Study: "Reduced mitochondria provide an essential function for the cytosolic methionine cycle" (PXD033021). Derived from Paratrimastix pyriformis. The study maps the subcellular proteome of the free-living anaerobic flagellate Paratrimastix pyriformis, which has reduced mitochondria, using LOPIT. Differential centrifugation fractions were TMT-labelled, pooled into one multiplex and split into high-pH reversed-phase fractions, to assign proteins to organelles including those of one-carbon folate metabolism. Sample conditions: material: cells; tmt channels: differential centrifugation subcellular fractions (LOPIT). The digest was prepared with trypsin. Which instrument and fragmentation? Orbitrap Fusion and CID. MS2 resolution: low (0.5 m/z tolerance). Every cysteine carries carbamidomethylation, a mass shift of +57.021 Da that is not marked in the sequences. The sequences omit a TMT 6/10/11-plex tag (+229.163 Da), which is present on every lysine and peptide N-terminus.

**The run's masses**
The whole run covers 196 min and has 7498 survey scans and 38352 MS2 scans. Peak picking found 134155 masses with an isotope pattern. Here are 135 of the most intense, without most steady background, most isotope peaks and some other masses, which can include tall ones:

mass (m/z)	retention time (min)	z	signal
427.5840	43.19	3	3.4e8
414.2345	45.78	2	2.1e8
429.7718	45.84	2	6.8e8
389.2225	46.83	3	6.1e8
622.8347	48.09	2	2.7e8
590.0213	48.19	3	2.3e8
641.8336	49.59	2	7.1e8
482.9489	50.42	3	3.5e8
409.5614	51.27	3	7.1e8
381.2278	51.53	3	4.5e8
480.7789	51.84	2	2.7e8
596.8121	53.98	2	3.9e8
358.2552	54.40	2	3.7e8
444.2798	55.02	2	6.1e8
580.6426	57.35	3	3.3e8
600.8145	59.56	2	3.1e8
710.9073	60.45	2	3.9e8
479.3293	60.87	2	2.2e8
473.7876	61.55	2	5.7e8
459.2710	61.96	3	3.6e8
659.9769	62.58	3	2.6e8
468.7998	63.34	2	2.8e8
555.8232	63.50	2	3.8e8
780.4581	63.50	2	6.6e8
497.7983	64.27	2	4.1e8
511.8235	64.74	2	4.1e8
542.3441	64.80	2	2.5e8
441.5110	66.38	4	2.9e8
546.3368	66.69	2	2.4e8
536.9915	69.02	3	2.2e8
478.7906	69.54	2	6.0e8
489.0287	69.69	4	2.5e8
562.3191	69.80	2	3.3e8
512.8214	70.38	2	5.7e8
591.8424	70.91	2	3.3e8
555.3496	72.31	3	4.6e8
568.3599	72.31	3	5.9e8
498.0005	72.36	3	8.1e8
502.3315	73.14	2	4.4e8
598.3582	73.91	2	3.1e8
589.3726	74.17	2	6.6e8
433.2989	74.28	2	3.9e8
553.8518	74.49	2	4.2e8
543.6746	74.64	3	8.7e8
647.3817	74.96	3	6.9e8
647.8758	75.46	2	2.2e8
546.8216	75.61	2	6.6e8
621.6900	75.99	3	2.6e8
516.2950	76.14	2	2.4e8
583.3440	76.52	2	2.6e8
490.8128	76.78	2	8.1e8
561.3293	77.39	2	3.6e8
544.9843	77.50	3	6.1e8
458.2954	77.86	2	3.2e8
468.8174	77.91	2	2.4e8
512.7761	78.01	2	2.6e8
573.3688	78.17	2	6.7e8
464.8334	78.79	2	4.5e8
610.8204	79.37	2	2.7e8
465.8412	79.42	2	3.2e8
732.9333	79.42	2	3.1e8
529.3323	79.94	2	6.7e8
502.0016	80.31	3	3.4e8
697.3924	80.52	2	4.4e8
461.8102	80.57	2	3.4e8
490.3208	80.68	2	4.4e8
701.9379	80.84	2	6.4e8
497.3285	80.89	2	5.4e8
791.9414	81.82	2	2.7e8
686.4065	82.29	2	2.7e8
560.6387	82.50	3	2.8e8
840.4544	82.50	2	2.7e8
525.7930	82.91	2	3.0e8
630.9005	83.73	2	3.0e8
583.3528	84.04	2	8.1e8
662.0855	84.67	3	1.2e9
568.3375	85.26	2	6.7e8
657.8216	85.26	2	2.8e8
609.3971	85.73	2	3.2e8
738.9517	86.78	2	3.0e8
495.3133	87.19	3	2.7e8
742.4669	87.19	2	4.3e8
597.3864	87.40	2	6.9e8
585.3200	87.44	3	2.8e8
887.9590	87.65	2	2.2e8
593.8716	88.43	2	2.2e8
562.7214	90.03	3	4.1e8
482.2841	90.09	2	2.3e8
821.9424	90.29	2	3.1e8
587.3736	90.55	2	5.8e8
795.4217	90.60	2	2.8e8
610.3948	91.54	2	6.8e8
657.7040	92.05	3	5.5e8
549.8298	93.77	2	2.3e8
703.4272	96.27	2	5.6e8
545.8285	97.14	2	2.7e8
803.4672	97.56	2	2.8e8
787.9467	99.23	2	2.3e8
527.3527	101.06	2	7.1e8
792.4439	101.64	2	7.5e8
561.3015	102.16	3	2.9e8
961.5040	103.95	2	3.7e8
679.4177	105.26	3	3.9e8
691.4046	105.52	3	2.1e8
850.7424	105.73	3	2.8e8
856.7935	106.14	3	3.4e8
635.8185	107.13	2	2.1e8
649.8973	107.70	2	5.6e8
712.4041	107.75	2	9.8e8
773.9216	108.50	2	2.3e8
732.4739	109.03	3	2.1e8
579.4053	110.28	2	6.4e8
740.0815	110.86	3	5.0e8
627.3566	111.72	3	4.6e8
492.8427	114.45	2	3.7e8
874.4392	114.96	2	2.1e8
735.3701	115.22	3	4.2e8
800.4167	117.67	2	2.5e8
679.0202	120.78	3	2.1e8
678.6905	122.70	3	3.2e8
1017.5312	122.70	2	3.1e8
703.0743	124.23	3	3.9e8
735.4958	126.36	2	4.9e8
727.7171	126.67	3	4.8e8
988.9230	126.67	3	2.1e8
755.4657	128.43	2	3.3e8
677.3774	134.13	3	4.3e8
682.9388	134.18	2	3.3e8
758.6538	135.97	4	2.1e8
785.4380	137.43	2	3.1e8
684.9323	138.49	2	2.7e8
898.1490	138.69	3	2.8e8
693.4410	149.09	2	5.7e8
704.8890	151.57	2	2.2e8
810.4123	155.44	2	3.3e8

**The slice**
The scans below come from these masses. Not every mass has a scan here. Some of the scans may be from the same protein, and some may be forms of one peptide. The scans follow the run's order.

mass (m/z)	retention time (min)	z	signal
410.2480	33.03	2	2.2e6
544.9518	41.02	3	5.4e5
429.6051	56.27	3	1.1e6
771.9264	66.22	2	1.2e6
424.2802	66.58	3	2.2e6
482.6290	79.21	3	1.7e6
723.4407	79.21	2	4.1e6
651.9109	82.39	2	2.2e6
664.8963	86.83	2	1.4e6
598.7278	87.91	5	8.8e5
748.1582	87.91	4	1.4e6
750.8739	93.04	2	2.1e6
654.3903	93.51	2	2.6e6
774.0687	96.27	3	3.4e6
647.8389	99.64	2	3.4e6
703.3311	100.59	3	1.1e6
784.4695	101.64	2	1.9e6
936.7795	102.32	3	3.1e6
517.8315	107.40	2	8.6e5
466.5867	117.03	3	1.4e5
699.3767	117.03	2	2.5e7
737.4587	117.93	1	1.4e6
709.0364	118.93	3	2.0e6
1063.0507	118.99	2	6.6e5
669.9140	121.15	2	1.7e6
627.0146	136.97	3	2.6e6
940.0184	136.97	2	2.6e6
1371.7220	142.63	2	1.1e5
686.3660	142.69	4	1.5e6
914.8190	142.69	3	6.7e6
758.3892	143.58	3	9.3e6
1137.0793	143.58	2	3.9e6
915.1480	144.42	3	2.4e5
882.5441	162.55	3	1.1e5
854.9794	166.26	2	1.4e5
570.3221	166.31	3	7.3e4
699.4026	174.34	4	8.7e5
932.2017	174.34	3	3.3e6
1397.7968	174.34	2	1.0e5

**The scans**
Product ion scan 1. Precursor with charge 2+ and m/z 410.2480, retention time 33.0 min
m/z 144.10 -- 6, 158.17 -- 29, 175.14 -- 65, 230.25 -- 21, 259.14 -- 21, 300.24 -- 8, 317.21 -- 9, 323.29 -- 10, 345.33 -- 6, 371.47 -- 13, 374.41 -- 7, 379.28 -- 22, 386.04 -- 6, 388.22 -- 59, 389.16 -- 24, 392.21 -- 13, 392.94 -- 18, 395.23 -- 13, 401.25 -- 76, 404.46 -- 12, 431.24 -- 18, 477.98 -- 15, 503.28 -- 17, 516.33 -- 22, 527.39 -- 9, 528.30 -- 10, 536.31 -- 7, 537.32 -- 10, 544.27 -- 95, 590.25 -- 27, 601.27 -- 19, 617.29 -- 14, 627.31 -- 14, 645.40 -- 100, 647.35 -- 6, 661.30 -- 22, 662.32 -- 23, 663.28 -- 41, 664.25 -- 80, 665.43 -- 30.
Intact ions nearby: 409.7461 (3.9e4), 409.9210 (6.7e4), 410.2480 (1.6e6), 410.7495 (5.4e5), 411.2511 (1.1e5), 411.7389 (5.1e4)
Identified fragments: no ion series assigned
ID: none found

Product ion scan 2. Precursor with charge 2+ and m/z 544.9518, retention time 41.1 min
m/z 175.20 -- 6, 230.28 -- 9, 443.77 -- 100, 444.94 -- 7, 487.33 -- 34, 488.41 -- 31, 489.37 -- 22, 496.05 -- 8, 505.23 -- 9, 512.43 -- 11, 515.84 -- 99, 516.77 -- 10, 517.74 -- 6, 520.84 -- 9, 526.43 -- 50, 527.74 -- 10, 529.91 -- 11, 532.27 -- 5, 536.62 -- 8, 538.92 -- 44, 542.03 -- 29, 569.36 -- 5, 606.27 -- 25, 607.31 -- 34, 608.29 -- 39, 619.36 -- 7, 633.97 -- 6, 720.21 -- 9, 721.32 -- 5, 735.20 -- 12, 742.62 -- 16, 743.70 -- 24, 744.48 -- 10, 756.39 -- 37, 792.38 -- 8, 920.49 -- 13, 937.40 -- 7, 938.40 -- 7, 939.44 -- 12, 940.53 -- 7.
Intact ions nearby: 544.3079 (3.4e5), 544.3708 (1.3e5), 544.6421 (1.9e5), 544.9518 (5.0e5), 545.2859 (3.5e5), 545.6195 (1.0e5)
Identified fragments: no ion series assigned
ID: not identified

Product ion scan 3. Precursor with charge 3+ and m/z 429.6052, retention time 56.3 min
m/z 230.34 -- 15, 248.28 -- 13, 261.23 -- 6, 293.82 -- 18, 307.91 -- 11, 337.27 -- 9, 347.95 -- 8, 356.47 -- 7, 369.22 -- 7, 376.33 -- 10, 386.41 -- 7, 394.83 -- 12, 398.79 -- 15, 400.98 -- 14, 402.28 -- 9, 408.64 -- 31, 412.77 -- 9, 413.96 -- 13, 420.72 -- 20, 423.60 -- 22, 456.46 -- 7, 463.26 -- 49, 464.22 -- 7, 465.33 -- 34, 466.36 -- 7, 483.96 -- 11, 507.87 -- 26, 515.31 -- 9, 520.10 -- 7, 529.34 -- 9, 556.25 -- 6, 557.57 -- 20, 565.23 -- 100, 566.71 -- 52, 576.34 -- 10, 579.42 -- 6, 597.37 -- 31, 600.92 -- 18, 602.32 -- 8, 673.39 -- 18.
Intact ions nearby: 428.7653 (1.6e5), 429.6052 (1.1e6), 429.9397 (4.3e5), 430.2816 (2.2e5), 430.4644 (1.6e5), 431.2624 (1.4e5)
Identified fragments: [(307.91, "b3++"), (337.27, "y4++"), (356.47, "b4++"), (376.33, "y1+"), (386.41, "b1+"), (412.77, "b5++"), (423.60, "prec-H2O+++"), (456.46, "b6++"), (463.26, "y2+"), (464.22, "y2+ 13C"), (465.33, "b2-H2O+"), (466.36, "b2-H2O+ 13C"), (576.34, "y3+"), (597.37, "b3-NH3+"), (673.39, "y4+")]
ID: RPMPLSK
Reliability: high, 99%
Source protein: RRM domain-containing protein (PAPYR_3962, A0ABQ8URB9)

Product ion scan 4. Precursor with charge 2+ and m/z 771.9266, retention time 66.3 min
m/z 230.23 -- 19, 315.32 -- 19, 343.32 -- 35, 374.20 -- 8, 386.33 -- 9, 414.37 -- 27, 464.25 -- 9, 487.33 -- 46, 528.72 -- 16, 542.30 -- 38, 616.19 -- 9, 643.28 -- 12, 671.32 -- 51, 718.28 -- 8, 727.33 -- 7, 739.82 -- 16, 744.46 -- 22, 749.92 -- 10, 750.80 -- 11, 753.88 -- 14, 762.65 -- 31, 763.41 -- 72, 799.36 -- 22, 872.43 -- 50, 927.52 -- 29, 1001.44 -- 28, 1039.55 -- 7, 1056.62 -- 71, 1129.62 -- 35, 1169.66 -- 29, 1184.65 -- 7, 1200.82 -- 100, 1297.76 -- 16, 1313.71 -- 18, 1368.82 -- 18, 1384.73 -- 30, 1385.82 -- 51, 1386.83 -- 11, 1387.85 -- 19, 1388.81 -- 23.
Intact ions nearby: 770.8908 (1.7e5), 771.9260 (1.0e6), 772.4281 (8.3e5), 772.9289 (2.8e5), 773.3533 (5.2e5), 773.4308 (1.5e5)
Identified fragments: [(315.32, "a1+"), (343.32, "b1+"), (374.20, "y3+"), (386.33, "a2+"), (414.37, "b2+"), (487.33, "y4+"), (542.30, "b3+"), (671.32, "b4+"), (727.33, "y6-NH3+"), (744.46, "y6+"), (762.65, "prec-H2O++"), (799.36, "b5+"), (872.43, "y7+"), (927.52, "b6+"), (1001.44, "y8+"), (1039.55, "b7-NH3+"), (1056.62, "b7+"), (1129.62, "y9+"), (1169.66, "b8+"), (1200.82, "y10+"), (1297.76, "b9+"), (1368.82, "b10+")]
ID: LAQEQQELQAR
Reliability: high, 99%
Source protein: Rho GTPase-activating protein 17 (PAPYR_1046, A0ABQ8UU91)

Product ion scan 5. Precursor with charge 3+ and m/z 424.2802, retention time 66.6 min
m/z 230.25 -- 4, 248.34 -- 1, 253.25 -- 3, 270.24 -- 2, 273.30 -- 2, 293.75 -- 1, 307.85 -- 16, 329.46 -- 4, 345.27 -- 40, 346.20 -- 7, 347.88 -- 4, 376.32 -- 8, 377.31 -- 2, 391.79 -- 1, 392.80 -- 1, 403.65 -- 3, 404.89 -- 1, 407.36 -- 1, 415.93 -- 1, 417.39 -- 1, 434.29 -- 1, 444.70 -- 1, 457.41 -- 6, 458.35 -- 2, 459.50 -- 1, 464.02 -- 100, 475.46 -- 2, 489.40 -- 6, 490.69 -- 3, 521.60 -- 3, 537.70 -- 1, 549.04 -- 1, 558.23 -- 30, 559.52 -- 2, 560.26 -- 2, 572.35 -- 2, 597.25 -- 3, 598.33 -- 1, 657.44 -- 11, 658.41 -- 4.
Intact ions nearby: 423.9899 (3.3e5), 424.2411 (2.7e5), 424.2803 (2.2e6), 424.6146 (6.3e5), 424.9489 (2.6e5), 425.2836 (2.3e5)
Identified fragments: [(307.85, "b3++"), (329.46, "y4++"), (345.27, "b1+"), (376.32, "y1+"), (377.31, "y1+ 13C"), (464.02, "y6++"), (489.40, "y2+"), (657.44, "y4+"), (658.41, "y4+ 13C")]
ID: DLRPALK
Reliability: high, 99%
Source protein: Protein kinase domain-containing protein (PAPYR_9299, A0ABQ8U8S2)

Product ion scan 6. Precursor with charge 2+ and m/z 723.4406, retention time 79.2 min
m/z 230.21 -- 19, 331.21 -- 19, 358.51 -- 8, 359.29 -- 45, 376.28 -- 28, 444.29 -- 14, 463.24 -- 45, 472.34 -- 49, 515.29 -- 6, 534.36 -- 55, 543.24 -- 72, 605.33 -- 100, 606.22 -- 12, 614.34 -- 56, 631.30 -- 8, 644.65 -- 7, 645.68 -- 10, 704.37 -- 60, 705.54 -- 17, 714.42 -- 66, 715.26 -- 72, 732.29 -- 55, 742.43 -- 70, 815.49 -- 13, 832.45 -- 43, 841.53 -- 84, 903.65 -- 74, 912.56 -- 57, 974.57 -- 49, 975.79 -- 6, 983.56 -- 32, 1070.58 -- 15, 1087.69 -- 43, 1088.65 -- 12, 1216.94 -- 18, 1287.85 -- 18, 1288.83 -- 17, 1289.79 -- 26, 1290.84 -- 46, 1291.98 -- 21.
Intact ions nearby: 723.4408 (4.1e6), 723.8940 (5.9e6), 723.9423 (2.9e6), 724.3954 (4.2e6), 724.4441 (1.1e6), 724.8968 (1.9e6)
Identified fragments: [(331.21, "a1+"), (359.29, "b1+"), (376.28, "y1+"), (444.29, "a2+"), (463.24, "y2+"), (472.34, "b2+"), (515.29, "a3+"), (534.36, "y3+"), (543.24, "b3+"), (605.33, "y4+"), (606.22, "y4+ 13C"), (614.34, "b4+"), (704.37, "y5+"), (705.54, "y5+ 13C"), (714.42, "prec-H2O++"), (715.26, "prec-NH3++"), (742.43, "b5+"), (815.49, "y6-NH3+"), (832.45, "y6+"), (841.53, "b6+"), (903.65, "y7+"), (912.56, "b7+"), (974.57, "y8+"), (983.56, "b8+"), (1070.58, "b9+"), (1087.69, "y9+"), (1088.65, "y9+ 13C")]
ID: ELAAQVAASK
Reliability: high, 99%
Source protein: Coiled-coil domain-containing protein 22 homolog (PAPYR_5025, A0ABQ8UIC3)

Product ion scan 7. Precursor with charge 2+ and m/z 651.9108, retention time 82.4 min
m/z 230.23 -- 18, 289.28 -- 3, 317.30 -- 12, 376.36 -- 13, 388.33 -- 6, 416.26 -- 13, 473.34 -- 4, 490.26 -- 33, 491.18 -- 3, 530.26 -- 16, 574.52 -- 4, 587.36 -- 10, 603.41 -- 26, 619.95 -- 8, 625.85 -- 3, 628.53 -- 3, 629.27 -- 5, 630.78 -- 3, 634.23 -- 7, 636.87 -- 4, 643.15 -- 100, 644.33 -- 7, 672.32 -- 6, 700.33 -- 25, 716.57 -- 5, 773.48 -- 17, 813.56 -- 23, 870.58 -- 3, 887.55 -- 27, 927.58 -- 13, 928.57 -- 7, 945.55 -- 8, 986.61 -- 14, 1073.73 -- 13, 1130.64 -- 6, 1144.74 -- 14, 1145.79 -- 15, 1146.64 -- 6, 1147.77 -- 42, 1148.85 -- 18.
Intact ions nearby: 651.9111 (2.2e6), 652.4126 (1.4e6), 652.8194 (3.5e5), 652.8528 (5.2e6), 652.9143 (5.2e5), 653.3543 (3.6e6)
Identified fragments: [(289.28, "a1+"), (317.30, "b1+"), (376.36, "y1+"), (388.33, "a2+"), (416.26, "b2+"), (473.34, "y2-NH3+"), (490.26, "y2+"), (491.18, "y2+ 13C"), (530.26, "b3+"), (587.36, "b4+"), (603.41, "y3+"), (643.15, "prec-H2O++"), (700.33, "b5+"), (716.57, "y4+"), (773.48, "y5+"), (813.56, "b6+"), (870.58, "y6-NH3+"), (887.55, "y6+"), (927.58, "b7+"), (928.57, "b7+ 13C"), (986.61, "y7+")]
ID: SVNGLINK
Reliability: high, 99%
Source protein: Palmitoyltransferase (PAPYR_4194, A0ABQ8UQ12)

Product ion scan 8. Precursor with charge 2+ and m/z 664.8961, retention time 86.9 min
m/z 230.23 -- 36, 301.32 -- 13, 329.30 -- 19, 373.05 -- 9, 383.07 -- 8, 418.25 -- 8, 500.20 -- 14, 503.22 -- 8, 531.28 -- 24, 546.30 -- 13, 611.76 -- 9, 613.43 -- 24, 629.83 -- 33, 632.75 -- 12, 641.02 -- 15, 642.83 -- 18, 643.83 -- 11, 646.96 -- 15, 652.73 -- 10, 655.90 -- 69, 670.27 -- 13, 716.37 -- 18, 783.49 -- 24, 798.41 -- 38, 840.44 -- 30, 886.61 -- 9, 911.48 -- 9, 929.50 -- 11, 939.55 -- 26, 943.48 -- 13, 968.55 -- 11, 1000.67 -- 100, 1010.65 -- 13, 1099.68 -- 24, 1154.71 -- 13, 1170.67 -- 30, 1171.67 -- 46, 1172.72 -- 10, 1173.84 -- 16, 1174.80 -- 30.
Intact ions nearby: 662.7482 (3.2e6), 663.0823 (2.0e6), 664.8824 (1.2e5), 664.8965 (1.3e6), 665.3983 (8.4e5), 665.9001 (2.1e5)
Identified fragments: [(301.32, "a1+"), (329.30, "b1+"), (500.20, "b4+"), (546.30, "y6+"), (613.43, "b5+"), (655.90, "prec-H2O++"), (670.27, "b6+"), (716.37, "y8+"), (783.49, "b7+"), (840.44, "b8+"), (886.61, "y10+"), (939.55, "b9+"), (943.48, "y11+"), (1000.67, "y12+"), (1010.65, "b10+"), (1154.71, "b12+")]
ID: VGGGLGLGVAGSR
Reliability: high, 99%
Source protein: Rho GTPase-activating protein 17 (PAPYR_1046, A0ABQ8UU91)

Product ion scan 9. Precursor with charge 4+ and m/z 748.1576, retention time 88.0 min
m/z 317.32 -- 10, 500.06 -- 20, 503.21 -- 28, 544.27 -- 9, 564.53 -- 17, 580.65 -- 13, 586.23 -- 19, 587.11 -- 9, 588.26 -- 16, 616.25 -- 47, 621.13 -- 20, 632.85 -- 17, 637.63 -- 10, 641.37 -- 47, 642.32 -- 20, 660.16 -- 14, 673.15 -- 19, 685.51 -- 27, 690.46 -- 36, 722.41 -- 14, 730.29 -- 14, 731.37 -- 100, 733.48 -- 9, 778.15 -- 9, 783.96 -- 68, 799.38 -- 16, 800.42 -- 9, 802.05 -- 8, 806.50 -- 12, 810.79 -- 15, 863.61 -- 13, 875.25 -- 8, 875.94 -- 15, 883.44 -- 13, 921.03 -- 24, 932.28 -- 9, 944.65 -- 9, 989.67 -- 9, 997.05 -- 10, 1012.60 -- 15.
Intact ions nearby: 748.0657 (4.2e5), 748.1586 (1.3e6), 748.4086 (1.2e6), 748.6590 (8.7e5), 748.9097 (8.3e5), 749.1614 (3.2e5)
Identified fragments: [(500.06, "y5++"), (544.27, "y3+"), (564.53, "y6++"), (586.23, "b4+"), (587.11, "b4+ 13C"), (621.13, "y7++"), (632.85, "b10++"), (641.37, "y4+"), (642.32, "y4+ 13C"), (660.16, "y13+++"), (685.51, "y8++"), (690.46, "b11++"), (783.96, "b17+++"), (802.05, "b13-H2O++ or y17+++"), (810.79, "b13++"), (863.61, "y11++"), (875.25, "b14++"), (883.44, "b7+"), (921.03, "y12++"), (932.28, "b15++"), (989.67, "y13++"), (1012.60, "b8+")]
ID: GLGEPAEEHDDLQEIEKPPAK
Reliability: high, 99%
Source protein: RRM domain-containing protein (PAPYR_3962, A0ABQ8URB9)

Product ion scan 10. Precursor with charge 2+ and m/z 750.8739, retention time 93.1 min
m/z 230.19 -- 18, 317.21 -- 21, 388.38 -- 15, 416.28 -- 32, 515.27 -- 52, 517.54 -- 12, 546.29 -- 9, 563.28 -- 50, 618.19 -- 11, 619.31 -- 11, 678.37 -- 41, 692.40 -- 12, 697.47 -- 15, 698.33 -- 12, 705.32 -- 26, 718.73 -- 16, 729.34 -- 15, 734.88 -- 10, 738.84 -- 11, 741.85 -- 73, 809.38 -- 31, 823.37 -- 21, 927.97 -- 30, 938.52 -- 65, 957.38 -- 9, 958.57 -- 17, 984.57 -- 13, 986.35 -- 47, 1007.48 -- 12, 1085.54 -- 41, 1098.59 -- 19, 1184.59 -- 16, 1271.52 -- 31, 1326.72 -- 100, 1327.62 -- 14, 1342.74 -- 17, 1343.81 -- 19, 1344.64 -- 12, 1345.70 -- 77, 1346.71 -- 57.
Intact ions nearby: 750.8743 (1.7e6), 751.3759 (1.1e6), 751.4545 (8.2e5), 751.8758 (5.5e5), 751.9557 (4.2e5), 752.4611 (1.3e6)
Identified fragments: no ion series assigned
ID: none found

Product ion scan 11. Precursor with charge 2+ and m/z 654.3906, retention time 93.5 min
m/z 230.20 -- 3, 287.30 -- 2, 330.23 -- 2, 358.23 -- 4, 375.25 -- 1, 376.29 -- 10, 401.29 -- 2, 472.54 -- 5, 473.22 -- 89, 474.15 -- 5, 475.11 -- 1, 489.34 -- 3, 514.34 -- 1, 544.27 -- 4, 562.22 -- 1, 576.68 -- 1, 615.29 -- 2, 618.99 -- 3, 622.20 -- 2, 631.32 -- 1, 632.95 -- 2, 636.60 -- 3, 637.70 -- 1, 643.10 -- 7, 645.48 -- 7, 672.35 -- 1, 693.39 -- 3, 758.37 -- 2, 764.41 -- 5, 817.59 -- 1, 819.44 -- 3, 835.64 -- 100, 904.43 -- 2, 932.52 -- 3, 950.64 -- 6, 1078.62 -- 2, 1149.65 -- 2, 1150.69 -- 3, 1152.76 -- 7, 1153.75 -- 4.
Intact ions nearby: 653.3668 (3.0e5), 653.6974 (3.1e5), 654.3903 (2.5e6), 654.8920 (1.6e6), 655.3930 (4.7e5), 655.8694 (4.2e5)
Identified fragments: no ion series assigned
ID: unidentified

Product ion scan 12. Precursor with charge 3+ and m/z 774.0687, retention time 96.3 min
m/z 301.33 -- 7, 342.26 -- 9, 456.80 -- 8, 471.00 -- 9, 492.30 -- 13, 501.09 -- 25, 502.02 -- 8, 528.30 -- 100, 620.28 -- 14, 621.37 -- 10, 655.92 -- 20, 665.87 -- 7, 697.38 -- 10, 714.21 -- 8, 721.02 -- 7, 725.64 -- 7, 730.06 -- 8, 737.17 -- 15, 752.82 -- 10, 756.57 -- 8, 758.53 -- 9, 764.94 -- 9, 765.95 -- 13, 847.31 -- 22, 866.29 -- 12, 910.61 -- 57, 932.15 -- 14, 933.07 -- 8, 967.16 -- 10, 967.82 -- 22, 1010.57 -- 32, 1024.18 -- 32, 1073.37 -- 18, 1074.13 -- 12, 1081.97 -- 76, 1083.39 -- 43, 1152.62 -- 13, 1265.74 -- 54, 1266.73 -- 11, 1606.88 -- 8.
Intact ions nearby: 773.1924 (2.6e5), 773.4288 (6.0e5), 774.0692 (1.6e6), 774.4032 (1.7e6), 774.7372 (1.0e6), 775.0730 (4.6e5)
Identified fragments: [(301.33, "b1+"), (471.00, "b7++"), (501.09, "b3+"), (502.02, "b3+ 13C"), (528.30, "b8++"), (620.28, "b10++"), (655.92, "b11++"), (697.38, "b5-NH3+"), (714.21, "b5+"), (765.95, "b13++"), (847.31, "y8+"), (866.29, "b15++"), (910.61, "y17++"), (932.15, "b16++"), (967.82, "b17++"), (1010.57, "y9+"), (1024.18, "b18++"), (1073.37, "b19++"), (1152.62, "y11+"), (1265.74, "y12+"), (1266.73, "y12+ 13C"), (1606.88, "y15+")]
ID: AAEGRPEDLAAYGSNMALVR
Reliability: high, 99%
Source protein: Rho GTPase-activating protein 17 (PAPYR_1046, A0ABQ8UU91)

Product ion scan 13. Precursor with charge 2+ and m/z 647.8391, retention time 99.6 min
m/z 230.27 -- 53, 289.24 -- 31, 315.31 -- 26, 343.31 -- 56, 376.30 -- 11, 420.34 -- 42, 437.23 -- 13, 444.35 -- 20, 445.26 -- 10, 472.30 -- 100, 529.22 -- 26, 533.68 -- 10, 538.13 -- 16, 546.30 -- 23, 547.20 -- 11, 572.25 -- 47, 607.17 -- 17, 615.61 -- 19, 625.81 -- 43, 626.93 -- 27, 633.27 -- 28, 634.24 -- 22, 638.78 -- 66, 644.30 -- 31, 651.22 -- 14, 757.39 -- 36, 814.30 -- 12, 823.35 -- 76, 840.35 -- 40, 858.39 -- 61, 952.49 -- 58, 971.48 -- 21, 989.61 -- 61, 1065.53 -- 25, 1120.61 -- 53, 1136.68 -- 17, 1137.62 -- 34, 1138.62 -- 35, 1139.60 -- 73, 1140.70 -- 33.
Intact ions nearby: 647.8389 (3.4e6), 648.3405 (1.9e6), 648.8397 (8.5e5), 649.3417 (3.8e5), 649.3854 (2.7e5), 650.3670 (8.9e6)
Identified fragments: [(315.31, "a1+"), (343.31, "b1+"), (437.23, "y3+"), (444.35, "a2+"), (472.30, "b2+"), (529.22, "b3+"), (538.13, "y4+"), (633.27, "y5-H2O+"), (638.78, "prec-H2O++"), (644.30, "b4+"), (651.22, "y5+"), (757.39, "b5+"), (823.35, "y7+"), (858.39, "b6+"), (952.49, "y8+"), (971.48, "b7-H2O+"), (989.61, "b7+"), (1120.61, "b8+")]
ID: LEGDLTMMR
Reliability: high, 99%
Source protein: Coiled-coil domain-containing protein 22 homolog (PAPYR_5025, A0ABQ8UIC3)

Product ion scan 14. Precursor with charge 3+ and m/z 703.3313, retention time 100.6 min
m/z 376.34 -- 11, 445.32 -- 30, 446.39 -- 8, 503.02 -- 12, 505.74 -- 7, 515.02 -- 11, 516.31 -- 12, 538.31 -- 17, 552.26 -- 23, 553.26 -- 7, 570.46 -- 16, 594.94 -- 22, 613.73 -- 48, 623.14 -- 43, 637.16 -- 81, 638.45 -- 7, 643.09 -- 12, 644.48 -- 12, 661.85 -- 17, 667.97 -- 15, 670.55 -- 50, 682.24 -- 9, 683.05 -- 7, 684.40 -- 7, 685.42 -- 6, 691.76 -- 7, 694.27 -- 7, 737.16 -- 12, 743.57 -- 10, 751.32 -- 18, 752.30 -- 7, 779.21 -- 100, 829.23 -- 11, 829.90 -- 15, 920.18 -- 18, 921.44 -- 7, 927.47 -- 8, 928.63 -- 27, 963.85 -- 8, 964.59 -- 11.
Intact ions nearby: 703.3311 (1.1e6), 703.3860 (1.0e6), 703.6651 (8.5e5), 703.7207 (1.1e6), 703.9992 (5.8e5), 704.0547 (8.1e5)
Identified fragments: [(538.31, "b9++"), (594.94, "b10++"), (737.16, "b12++ or y14-H2O++"), (928.63, "b16++"), (963.85, "b17++")]
ID: SDGEEEAGAIFHQGPTAY
Reliability: medium, 80%
Other contenders: something unlisted [very low, 20%]
Source protein: Coiled-coil domain-containing protein 22 homolog (PAPYR_5025, A0ABQ8UIC3), if the peptide is right

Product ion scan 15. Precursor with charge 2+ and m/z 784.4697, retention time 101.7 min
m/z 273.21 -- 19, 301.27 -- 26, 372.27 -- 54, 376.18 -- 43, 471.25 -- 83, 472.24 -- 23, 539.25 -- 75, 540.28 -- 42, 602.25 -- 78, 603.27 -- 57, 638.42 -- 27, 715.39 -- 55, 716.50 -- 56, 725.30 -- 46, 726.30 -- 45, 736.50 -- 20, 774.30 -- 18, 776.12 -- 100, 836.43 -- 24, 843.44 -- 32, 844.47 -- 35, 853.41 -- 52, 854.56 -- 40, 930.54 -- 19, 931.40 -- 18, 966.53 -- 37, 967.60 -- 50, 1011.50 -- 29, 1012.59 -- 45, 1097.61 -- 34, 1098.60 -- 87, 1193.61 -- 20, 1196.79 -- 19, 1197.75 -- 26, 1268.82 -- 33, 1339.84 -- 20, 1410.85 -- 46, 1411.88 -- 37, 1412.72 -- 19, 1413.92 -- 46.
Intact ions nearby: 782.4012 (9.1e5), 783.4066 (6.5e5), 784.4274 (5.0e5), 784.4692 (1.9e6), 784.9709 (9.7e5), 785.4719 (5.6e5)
Identified fragments: [(273.21, "a1+"), (301.27, "b1+"), (372.27, "b2+"), (376.18, "y1+"), (471.25, "b3+"), (472.24, "b3+ 13C"), (539.25, "y2+"), (602.25, "b4+"), (638.42, "y3+"), (715.39, "b5+"), (725.30, "y4+"), (836.43, "y5-NH3+"), (843.44, "b6+"), (853.41, "y5+"), (930.54, "b7+"), (966.53, "y6+"), (1011.50, "b8-H2O+"), (1097.61, "y7+"), (1196.79, "y8+")]
ID: AAVMIQSVYK
Reliability: high, 99%
Source protein: Rho GTPase-activating protein 17 (PAPYR_1046, A0ABQ8UU91)

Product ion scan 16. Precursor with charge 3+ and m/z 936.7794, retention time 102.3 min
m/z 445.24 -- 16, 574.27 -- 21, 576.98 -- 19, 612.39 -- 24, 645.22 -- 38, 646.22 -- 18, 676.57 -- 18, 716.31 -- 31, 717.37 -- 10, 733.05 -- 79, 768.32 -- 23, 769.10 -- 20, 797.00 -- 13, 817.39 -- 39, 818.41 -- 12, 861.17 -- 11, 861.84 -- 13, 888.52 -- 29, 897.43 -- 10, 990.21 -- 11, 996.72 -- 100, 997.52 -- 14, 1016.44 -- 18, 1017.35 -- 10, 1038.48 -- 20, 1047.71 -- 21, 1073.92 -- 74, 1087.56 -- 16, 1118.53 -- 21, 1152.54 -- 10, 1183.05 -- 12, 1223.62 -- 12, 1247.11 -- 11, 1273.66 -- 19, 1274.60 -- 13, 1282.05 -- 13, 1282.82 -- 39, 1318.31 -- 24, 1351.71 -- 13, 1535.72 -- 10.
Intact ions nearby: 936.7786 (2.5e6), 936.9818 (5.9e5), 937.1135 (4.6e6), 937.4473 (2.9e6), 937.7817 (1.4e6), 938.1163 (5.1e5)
Identified fragments: [(445.24, "y4+"), (574.27, "y5+"), (576.98, "b8++"), (612.39, "b9++"), (645.22, "y6+"), (646.22, "y6+ 13C"), (716.31, "y7+"), (717.37, "y7+ 13C"), (733.05, "b5+ or b11++"), (768.32, "b12++"), (797.00, "b13++"), (817.39, "y8+"), (818.41, "y8+ 13C"), (861.84, "b14++"), (888.52, "y9+"), (996.72, "b17++"), (1016.44, "y10+"), (1017.35, "y10+ 13C"), (1087.56, "y11+"), (1152.54, "b8+"), (1223.62, "b9+"), (1273.66, "y13+"), (1274.60, "y13+ 13C"), (1282.05, "b23++"), (1351.71, "b10+"), (1535.72, "b12+")]
ID: SDEGDQQYAQLAGEAQATAAEQAAR
Reliability: high, 99%
Source protein: Coiled-coil domain-containing protein 22 homolog (PAPYR_5025, A0ABQ8UIC3)

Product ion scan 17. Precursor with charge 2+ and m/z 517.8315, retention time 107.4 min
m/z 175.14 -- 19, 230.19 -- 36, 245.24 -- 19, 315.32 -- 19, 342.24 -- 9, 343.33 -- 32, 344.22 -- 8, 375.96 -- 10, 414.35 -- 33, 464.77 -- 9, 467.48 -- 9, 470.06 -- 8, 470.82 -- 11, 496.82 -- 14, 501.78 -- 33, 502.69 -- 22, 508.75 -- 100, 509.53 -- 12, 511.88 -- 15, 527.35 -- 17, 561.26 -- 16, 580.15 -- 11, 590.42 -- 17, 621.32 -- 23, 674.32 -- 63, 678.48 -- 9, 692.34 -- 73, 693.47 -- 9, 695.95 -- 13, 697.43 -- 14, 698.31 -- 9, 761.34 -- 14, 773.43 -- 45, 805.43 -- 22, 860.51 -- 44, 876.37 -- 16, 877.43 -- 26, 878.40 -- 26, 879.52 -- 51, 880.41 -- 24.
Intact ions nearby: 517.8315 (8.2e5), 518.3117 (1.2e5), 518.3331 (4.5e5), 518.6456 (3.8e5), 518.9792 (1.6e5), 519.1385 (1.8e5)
Identified fragments: [(175.14, "y1+"), (315.32, "a1+"), (343.33, "b1+"), (414.35, "b2+"), (508.75, "prec-H2O++"), (527.35, "b3+"), (621.32, "y5+"), (674.32, "b4+"), (692.34, "y6+"), (693.47, "y6+ 13C"), (773.43, "b5+"), (860.51, "b6+")]
ID: LALFVSR
Reliability: high, 99%
Source protein: Uncharacterized protein (PAPYR_3266, A0ABQ8USC1)

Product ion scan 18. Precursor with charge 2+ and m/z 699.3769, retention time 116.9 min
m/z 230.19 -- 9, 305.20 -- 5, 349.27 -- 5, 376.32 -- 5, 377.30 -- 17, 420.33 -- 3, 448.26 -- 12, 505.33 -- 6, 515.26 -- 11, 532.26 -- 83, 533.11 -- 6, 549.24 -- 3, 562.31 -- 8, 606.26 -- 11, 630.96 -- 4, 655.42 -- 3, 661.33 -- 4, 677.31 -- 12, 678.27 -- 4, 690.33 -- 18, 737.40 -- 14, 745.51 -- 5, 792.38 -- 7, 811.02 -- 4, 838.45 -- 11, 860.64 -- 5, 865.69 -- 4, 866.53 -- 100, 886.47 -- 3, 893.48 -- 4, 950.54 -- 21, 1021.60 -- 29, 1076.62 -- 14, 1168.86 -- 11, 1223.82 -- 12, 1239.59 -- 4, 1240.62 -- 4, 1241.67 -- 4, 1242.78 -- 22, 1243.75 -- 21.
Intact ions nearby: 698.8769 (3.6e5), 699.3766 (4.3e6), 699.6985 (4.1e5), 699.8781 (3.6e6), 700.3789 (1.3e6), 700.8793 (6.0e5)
Identified fragments: [(305.20, "y2-NH3+"), (349.27, "a1+"), (377.30, "b1+"), (420.33, "a2+"), (448.26, "b2+"), (505.33, "b3+"), (515.26, "y4-NH3+"), (532.26, "y4+"), (533.11, "y4+ 13C"), (606.26, "b4+"), (661.33, "y5+"), (690.33, "prec-H2O++"), (737.40, "b5+"), (792.38, "y6+"), (838.45, "a6+"), (866.53, "b6+"), (893.48, "y7+"), (950.54, "y8+"), (1021.60, "y9+"), (1076.62, "b8+"), (1223.82, "b9+")]
ID: FAGTMEPLFR
Reliability: high, 99%
Source protein: Ribosome assembly factor mrt4 (PAPYR_3132, A0ABQ8UUV4)

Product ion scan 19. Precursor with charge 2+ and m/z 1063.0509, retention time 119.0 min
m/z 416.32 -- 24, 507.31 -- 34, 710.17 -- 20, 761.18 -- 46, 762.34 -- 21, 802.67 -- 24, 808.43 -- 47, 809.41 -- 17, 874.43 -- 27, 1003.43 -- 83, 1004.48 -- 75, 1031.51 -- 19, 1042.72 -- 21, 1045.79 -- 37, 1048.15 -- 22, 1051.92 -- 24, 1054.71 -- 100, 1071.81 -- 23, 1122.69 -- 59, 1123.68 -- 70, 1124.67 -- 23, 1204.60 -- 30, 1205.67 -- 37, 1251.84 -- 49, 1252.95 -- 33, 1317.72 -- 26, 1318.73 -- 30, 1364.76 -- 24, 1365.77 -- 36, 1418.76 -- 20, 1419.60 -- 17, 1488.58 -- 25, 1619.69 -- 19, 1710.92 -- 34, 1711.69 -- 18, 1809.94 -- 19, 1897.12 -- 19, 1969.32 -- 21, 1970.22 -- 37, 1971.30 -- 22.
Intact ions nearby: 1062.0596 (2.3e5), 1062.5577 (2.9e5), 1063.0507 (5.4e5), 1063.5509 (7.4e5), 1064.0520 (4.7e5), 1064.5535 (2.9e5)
Identified fragments: [(416.32, "b2+"), (507.31, "y4+"), (808.43, "y7+"), (809.41, "y7+ 13C"), (874.43, "b6+"), (1003.43, "b7+"), (1122.69, "y10+"), (1204.60, "b9+"), (1251.84, "y11+"), (1252.95, "y11+ 13C"), (1317.72, "b10+"), (1364.76, "y12+"), (1418.76, "b11+"), (1419.60, "b11+ 13C")]
ID: SVGCQLESNITSLGQFR
Reliability: high, 99%
Source protein: Coiled-coil domain-containing protein 22 homolog (PAPYR_5025, A0ABQ8UIC3)

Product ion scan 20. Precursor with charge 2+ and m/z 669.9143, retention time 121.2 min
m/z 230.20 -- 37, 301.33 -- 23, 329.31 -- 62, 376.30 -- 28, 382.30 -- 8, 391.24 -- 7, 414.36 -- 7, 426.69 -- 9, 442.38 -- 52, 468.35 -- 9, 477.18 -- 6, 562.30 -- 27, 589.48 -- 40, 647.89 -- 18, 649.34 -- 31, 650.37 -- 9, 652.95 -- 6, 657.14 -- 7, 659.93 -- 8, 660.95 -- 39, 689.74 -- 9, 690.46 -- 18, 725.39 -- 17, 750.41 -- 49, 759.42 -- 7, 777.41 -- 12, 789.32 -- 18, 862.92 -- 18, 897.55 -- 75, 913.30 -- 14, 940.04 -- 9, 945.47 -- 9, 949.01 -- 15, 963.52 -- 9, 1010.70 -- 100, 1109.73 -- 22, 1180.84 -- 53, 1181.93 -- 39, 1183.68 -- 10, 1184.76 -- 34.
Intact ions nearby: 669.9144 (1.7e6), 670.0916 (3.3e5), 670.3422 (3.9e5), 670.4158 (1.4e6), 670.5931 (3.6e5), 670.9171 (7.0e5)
Identified fragments: [(301.33, "a1+"), (329.31, "b1+"), (376.30, "y1+"), (414.36, "a2+"), (442.38, "b2+"), (562.30, "y2+"), (589.48, "b3+"), (649.34, "y3+"), (650.37, "y3+ 13C"), (660.95, "prec-H2O++"), (690.46, "b4+"), (750.41, "y4+"), (759.42, "b5-H2O+"), (777.41, "b5+"), (897.55, "y5+"), (945.47, "b6-H2O+"), (963.52, "b6+"), (1010.70, "y6+")]
ID: VLFTSWK
Reliability: medium, 80%
Other contenders: VIFTSWK [very low, 15%]
The I/L forms fit the peaks equally well.
Source protein: Uncharacterized protein (PAPYR_5849, A0ABQ8UGS2)

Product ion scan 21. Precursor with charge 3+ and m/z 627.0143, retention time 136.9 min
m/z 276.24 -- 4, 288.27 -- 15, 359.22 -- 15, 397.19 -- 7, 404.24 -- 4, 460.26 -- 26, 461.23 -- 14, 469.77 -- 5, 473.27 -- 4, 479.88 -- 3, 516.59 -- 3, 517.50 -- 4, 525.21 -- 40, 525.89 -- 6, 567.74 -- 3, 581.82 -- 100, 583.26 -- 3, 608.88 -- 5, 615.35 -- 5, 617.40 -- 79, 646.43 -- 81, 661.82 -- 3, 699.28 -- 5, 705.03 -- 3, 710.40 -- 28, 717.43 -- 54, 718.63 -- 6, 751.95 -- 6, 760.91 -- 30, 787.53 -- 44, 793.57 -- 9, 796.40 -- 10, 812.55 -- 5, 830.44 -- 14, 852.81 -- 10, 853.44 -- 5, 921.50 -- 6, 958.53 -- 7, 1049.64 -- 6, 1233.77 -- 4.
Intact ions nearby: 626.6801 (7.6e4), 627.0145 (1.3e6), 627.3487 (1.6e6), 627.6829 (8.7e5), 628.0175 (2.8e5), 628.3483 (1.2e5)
Identified fragments: [(288.27, "y2+"), (359.22, "y3+"), (404.24, "b2+"), (460.26, "y4+"), (479.88, "y8++"), (525.21, "b7++"), (581.82, "b8++"), (617.40, "y10++ or b9++"), (646.43, "y5+ or b4+"), (710.40, "b10++"), (717.43, "y6+"), (751.95, "b11-H2O++"), (760.91, "b11++"), (787.53, "b12-H2O++"), (793.57, "b5+"), (796.40, "b12++"), (812.55, "y7-H2O+"), (830.44, "y7+"), (852.81, "b13++"), (921.50, "b6+"), (958.53, "y8+"), (1049.64, "b7+")]
ID: SSIEFQQLAWTALR
Reliability: high, 99%
Source protein: Palmitoyltransferase (PAPYR_4194, A0ABQ8UQ12)

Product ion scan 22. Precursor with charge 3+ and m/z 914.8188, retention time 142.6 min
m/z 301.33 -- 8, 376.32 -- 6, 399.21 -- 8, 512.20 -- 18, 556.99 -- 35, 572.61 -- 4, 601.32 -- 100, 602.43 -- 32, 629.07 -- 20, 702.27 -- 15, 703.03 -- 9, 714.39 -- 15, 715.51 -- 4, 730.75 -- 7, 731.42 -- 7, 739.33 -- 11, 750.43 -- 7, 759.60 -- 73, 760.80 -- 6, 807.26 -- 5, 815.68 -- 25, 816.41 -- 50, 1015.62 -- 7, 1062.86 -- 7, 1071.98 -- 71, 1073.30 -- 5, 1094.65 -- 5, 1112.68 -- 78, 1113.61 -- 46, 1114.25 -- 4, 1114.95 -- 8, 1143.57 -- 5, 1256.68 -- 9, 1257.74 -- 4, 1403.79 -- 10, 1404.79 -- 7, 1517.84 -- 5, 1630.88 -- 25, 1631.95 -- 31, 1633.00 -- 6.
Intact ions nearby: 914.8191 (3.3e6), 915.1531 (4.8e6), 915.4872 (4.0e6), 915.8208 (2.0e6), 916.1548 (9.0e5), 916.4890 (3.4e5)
Identified fragments: [(301.33, "y3++"), (376.32, "y1+"), (556.99, "y8++"), (601.32, "y3+"), (602.43, "y3+ 13C"), (629.07, "b9++"), (702.27, "b10++"), (714.39, "y4+"), (715.51, "y4+ 13C"), (739.33, "b4+"), (750.43, "b12-H2O++"), (759.60, "b12++"), (816.41, "b13++"), (1015.62, "y7+"), (1071.98, "b18++"), (1094.65, "y8-H2O+"), (1112.68, "y8+"), (1113.61, "y8+ 13C"), (1143.57, "b8+"), (1256.68, "b9+"), (1257.74, "b9+ 13C"), (1403.79, "b10+"), (1404.79, "b10+ 13C"), (1517.84, "b12+"), (1630.88, "b13+"), (1631.95, "b13+ 13C")]
ID: FYQASTSELFGGLPDGEIPQK
Reliability: high, 99%
Source protein: GDP-mannose 4,6-dehydratase (PAPYR_3351, A0ABQ8US38)

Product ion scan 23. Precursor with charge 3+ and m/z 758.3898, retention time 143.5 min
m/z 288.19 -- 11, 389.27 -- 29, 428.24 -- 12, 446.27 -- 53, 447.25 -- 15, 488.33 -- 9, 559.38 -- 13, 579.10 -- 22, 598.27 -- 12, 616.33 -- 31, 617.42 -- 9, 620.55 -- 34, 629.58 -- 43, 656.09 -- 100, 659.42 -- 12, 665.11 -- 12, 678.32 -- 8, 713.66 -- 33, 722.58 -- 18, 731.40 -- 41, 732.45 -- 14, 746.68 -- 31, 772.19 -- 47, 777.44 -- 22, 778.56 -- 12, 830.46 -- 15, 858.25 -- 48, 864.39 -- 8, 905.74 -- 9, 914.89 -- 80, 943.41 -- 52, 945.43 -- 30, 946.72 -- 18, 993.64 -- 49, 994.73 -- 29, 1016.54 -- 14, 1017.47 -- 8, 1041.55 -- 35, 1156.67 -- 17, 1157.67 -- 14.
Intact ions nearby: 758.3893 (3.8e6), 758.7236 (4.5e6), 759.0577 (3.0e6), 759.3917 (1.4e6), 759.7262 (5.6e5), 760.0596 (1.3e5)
Identified fragments: [(288.19, "y2+"), (389.27, "y3+"), (428.24, "y4-H2O+"), (446.27, "y4+"), (447.25, "y4+ 13C"), (559.38, "y5+"), (598.27, "y6-H2O+"), (616.33, "y6+"), (617.42, "y6+ 13C"), (620.55, "b9-H2O++"), (629.58, "b9++"), (656.09, "b10-H2O++"), (665.11, "b10++"), (678.32, "b4+"), (722.58, "b11++"), (731.40, "y7+"), (732.45, "y7+ 13C"), (772.19, "b12++"), (777.44, "b5+"), (778.56, "b5+ 13C"), (830.46, "y8+"), (858.25, "b14++"), (864.39, "b6+"), (914.89, "b15++"), (943.41, "b16++"), (945.43, "y9+"), (993.64, "b17++"), (1016.54, "y10+"), (1017.47, "y10+ 13C"), (1156.67, "b8+"), (1157.67, "b8+ 13C")]
ID: VSFDVSEYTADVDGLGTIR
Reliability: high, 99%
Source protein: GDP-mannose 4,6-dehydratase (PAPYR_3351, A0ABQ8US38)

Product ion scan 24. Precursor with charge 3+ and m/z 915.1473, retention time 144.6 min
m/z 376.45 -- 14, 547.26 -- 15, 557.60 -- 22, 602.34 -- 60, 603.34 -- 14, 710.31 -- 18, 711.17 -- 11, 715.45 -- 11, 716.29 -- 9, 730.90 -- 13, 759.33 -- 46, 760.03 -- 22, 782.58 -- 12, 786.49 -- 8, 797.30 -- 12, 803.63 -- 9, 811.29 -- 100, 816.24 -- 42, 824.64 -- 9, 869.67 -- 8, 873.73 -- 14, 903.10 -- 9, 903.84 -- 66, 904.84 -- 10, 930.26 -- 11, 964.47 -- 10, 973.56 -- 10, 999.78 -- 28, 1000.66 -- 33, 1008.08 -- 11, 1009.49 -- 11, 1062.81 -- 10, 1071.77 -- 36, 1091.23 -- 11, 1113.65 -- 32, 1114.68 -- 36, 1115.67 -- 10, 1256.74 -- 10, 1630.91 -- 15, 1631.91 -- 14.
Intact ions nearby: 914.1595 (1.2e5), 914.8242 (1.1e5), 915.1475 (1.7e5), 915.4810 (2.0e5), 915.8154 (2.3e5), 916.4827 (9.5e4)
Relative to scan 22, the neutral mass is about 0.99 Da heavier. The peaks in common include that scan's b9+, b12++, b13+, b13++, b18++ and y1+.
Identified fragments: [(376.45, "y1+"), (557.60, "y8++"), (602.34, "y3+"), (603.34, "y3+ 13C"), (715.45, "y4+"), (730.90, "b11++"), (759.33, "b12++"), (816.24, "b13++"), (1062.81, "b18-H2O++"), (1071.77, "b18++"), (1113.65, "y8+"), (1256.74, "b9+"), (1630.91, "b13+"), (1631.91, "b13+ 13C")]
ID: FYQASTSELFGGLPDGEIPQ[+0.9840]K
Reliability: fairly high, 90%
Source protein: GDP-mannose 4,6-dehydratase (PAPYR_3351, A0ABQ8US38)

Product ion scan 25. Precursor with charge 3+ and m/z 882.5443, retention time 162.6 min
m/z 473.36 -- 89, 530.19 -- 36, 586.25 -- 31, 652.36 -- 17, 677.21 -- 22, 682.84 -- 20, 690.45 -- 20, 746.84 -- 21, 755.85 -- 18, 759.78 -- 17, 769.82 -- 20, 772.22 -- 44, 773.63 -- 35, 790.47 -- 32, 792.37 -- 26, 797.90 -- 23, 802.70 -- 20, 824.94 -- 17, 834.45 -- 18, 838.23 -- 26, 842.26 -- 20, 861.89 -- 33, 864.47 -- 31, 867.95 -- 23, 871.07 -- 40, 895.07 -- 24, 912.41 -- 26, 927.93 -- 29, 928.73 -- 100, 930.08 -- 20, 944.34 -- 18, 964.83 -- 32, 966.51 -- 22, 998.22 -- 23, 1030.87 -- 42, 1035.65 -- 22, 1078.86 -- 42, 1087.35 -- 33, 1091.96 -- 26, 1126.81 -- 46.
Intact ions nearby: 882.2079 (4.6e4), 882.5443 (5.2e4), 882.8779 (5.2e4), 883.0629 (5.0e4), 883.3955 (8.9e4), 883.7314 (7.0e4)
Identified fragments: no ion series assigned
ID: no confident match

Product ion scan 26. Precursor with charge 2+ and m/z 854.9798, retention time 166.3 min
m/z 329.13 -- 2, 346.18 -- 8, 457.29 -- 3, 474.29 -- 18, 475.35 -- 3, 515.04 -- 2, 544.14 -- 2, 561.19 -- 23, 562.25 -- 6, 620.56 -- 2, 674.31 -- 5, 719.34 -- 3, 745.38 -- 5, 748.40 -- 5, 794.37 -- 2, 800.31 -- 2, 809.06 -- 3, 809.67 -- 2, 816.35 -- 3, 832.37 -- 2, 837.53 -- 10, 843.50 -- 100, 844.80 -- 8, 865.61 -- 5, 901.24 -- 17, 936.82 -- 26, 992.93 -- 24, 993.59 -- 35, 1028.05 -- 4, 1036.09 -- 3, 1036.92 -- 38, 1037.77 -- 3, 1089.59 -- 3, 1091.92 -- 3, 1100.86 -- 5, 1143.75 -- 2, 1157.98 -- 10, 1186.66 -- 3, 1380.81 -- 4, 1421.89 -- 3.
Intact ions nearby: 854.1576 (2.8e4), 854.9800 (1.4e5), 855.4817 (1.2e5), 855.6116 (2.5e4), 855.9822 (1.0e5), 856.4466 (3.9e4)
Identified fragments: [(329.13, "b1+"), (457.29, "b2+"), (620.56, "b3+"), (719.34, "b4+"), (748.40, "y6+"), (832.37, "b5+"), (1089.59, "y9+"), (1143.75, "b8-H2O+"), (1380.81, "y11+"), (1421.89, "b10+")]
ID: VQYVIESLMEIR
Reliability: fairly high, 90%
Source protein: Palmitoyltransferase (PAPYR_4194, A0ABQ8UQ12)

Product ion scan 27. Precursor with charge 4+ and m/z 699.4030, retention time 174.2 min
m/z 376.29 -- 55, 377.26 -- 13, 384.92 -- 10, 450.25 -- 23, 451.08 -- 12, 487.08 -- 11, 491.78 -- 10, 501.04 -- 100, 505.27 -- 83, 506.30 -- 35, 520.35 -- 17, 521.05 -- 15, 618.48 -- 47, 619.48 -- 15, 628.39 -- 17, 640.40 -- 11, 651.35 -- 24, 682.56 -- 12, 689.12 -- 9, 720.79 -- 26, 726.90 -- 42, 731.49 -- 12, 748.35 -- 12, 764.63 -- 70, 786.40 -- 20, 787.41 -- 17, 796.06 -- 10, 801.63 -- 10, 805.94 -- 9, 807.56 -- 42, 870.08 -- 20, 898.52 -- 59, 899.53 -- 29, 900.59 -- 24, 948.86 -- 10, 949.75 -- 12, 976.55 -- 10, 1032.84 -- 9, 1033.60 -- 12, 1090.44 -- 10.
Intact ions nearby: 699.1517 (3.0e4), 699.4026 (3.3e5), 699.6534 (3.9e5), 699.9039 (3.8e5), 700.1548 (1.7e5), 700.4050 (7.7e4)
Identified fragments: [(376.29, "y1+"), (377.26, "y1+ 13C"), (505.27, "y2+"), (506.30, "y2+ 13C"), (618.48, "y3+"), (619.48, "y3+ 13C"), (628.39, "b4+"), (651.35, "b11++"), (731.49, "y4+"), (748.35, "y11++"), (786.40, "b6+"), (805.94, "y12++"), (948.86, "y15++"), (1033.60, "y17++")]
ID: TALITGITGQDGSYLTELLLEK
Reliability: high, 99%
Source protein: GDP-mannose 4,6-dehydratase (PAPYR_3351, A0ABQ8US38)

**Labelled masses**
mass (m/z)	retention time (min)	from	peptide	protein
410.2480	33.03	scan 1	unknown	-
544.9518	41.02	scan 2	unknown	-
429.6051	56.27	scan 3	RPMPLSK	RRM domain-containing protein (A0ABQ8URB9)
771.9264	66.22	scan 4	LAQEQQELQAR	Rho GTPase-activating protein 17 (A0ABQ8UU91)
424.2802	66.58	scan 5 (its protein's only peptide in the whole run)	DLRPALK	Protein kinase domain-containing protein (A0ABQ8U8S2) (rests on one peptide)
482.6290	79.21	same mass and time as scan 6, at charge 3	ELAAQVAASK	Coiled-coil domain-containing protein 22 homolog (A0ABQ8UIC3)
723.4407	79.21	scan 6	ELAAQVAASK	Coiled-coil domain-containing protein 22 homolog (A0ABQ8UIC3)
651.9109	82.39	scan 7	SVNGLINK	Palmitoyltransferase (A0ABQ8UQ12)
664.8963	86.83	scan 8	VGGGLGLGVAGSR	Rho GTPase-activating protein 17 (A0ABQ8UU91)
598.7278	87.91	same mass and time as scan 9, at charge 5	GLGEPAEEHDDLQEIEKPPAK	RRM domain-containing protein (A0ABQ8URB9)
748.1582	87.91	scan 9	GLGEPAEEHDDLQEIEKPPAK	RRM domain-containing protein (A0ABQ8URB9)
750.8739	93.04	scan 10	unknown	-
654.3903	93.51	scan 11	unknown	-
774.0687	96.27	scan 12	AAEGRPEDLAAYGSNMALVR	Rho GTPase-activating protein 17 (A0ABQ8UU91)
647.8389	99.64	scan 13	LEGDLTMMR	Coiled-coil domain-containing protein 22 homolog (A0ABQ8UIC3)
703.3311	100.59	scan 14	SDGEEEAGAIFHQGPTAY (uncertain)	Coiled-coil domain-containing protein 22 homolog (A0ABQ8UIC3), if the peptide is right
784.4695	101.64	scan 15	AAVMIQSVYK	Rho GTPase-activating protein 17 (A0ABQ8UU91)
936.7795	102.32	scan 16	SDEGDQQYAQLAGEAQATAAEQAAR	Coiled-coil domain-containing protein 22 homolog (A0ABQ8UIC3)
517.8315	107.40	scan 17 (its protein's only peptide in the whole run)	LALFVSR	Uncharacterized protein (A0ABQ8USC1) (rests on one peptide)
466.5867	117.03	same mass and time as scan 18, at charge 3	FAGTMEPLFR	Ribosome assembly factor mrt4 (A0ABQ8UUV4)
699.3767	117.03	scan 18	FAGTMEPLFR	Ribosome assembly factor mrt4 (A0ABQ8UUV4)
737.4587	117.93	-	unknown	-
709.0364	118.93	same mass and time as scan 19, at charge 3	SVGCQLESNITSLGQFR	Coiled-coil domain-containing protein 22 homolog (A0ABQ8UIC3)
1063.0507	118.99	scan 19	SVGCQLESNITSLGQFR	Coiled-coil domain-containing protein 22 homolog (A0ABQ8UIC3)
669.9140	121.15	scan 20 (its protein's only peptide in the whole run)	VLFTSWK (I or L uncertain)	Uncharacterized protein (A0ABQ8UGS2) (rests on one peptide)
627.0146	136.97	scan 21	SSIEFQQLAWTALR	Palmitoyltransferase (A0ABQ8UQ12)
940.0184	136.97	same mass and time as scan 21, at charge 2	SSIEFQQLAWTALR	Palmitoyltransferase (A0ABQ8UQ12)
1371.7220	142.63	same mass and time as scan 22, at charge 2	FYQASTSELFGGLPDGEIPQK	GDP-mannose 4,6-dehydratase (A0ABQ8US38)
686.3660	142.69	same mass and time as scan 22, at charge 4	FYQASTSELFGGLPDGEIPQK	GDP-mannose 4,6-dehydratase (A0ABQ8US38)
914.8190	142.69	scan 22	FYQASTSELFGGLPDGEIPQK	GDP-mannose 4,6-dehydratase (A0ABQ8US38)
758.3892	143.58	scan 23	VSFDVSEYTADVDGLGTIR	GDP-mannose 4,6-dehydratase (A0ABQ8US38)
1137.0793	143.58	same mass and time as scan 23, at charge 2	VSFDVSEYTADVDGLGTIR	GDP-mannose 4,6-dehydratase (A0ABQ8US38)
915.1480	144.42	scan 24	FYQASTSELFGGLPDGEIPQ[+0.9840]K	GDP-mannose 4,6-dehydratase (A0ABQ8US38)
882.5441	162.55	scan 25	unknown	-
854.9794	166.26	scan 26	VQYVIESLMEIR	Palmitoyltransferase (A0ABQ8UQ12)
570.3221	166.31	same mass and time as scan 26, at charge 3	VQYVIESLMEIR	Palmitoyltransferase (A0ABQ8UQ12)
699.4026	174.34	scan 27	TALITGITGQDGSYLTELLLEK	GDP-mannose 4,6-dehydratase (A0ABQ8US38)
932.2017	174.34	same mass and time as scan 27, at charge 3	TALITGITGQDGSYLTELLLEK	GDP-mannose 4,6-dehydratase (A0ABQ8US38)
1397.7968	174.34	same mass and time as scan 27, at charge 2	TALITGITGQDGSYLTELLLEK	GDP-mannose 4,6-dehydratase (A0ABQ8US38)

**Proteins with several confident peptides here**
- Scans 3 and 9: 2 peptides of RRM domain-containing protein (PAPYR_3962, A0ABQ8URB9). These scans cover residues 161-167 and 234-254 of its 1100 residues.
- Scans 4, 8, 12 and 15: 4 peptides of Rho GTPase-activating protein 17 (PAPYR_1046, A0ABQ8UU91). These scans cover residues 617-626, 661-680, 856-868 and 887-897 of its 1591 residues.
- Scans 6, 13, 16 and 19: 4 peptides of Coiled-coil domain-containing protein 22 homolog (PAPYR_5025, A0ABQ8UIC3). These scans cover residues 14-30, 256-280, 392-401 and 559-567 of its 583 residues. Scan 14 may belong here too.
- Scans 7, 21 and 26: 3 peptides of Palmitoyltransferase (PAPYR_4194, A0ABQ8UQ12). These scans cover residues 453-466, 468-475 and 635-646 of its 724 residues.
- Scans 22, 23, 24 and 27: 3 peptides of GDP-mannose 4,6-dehydratase (PAPYR_3351, A0ABQ8US38). These scans cover residues 23-44, 108-126 and 142-162 of its 367 residues.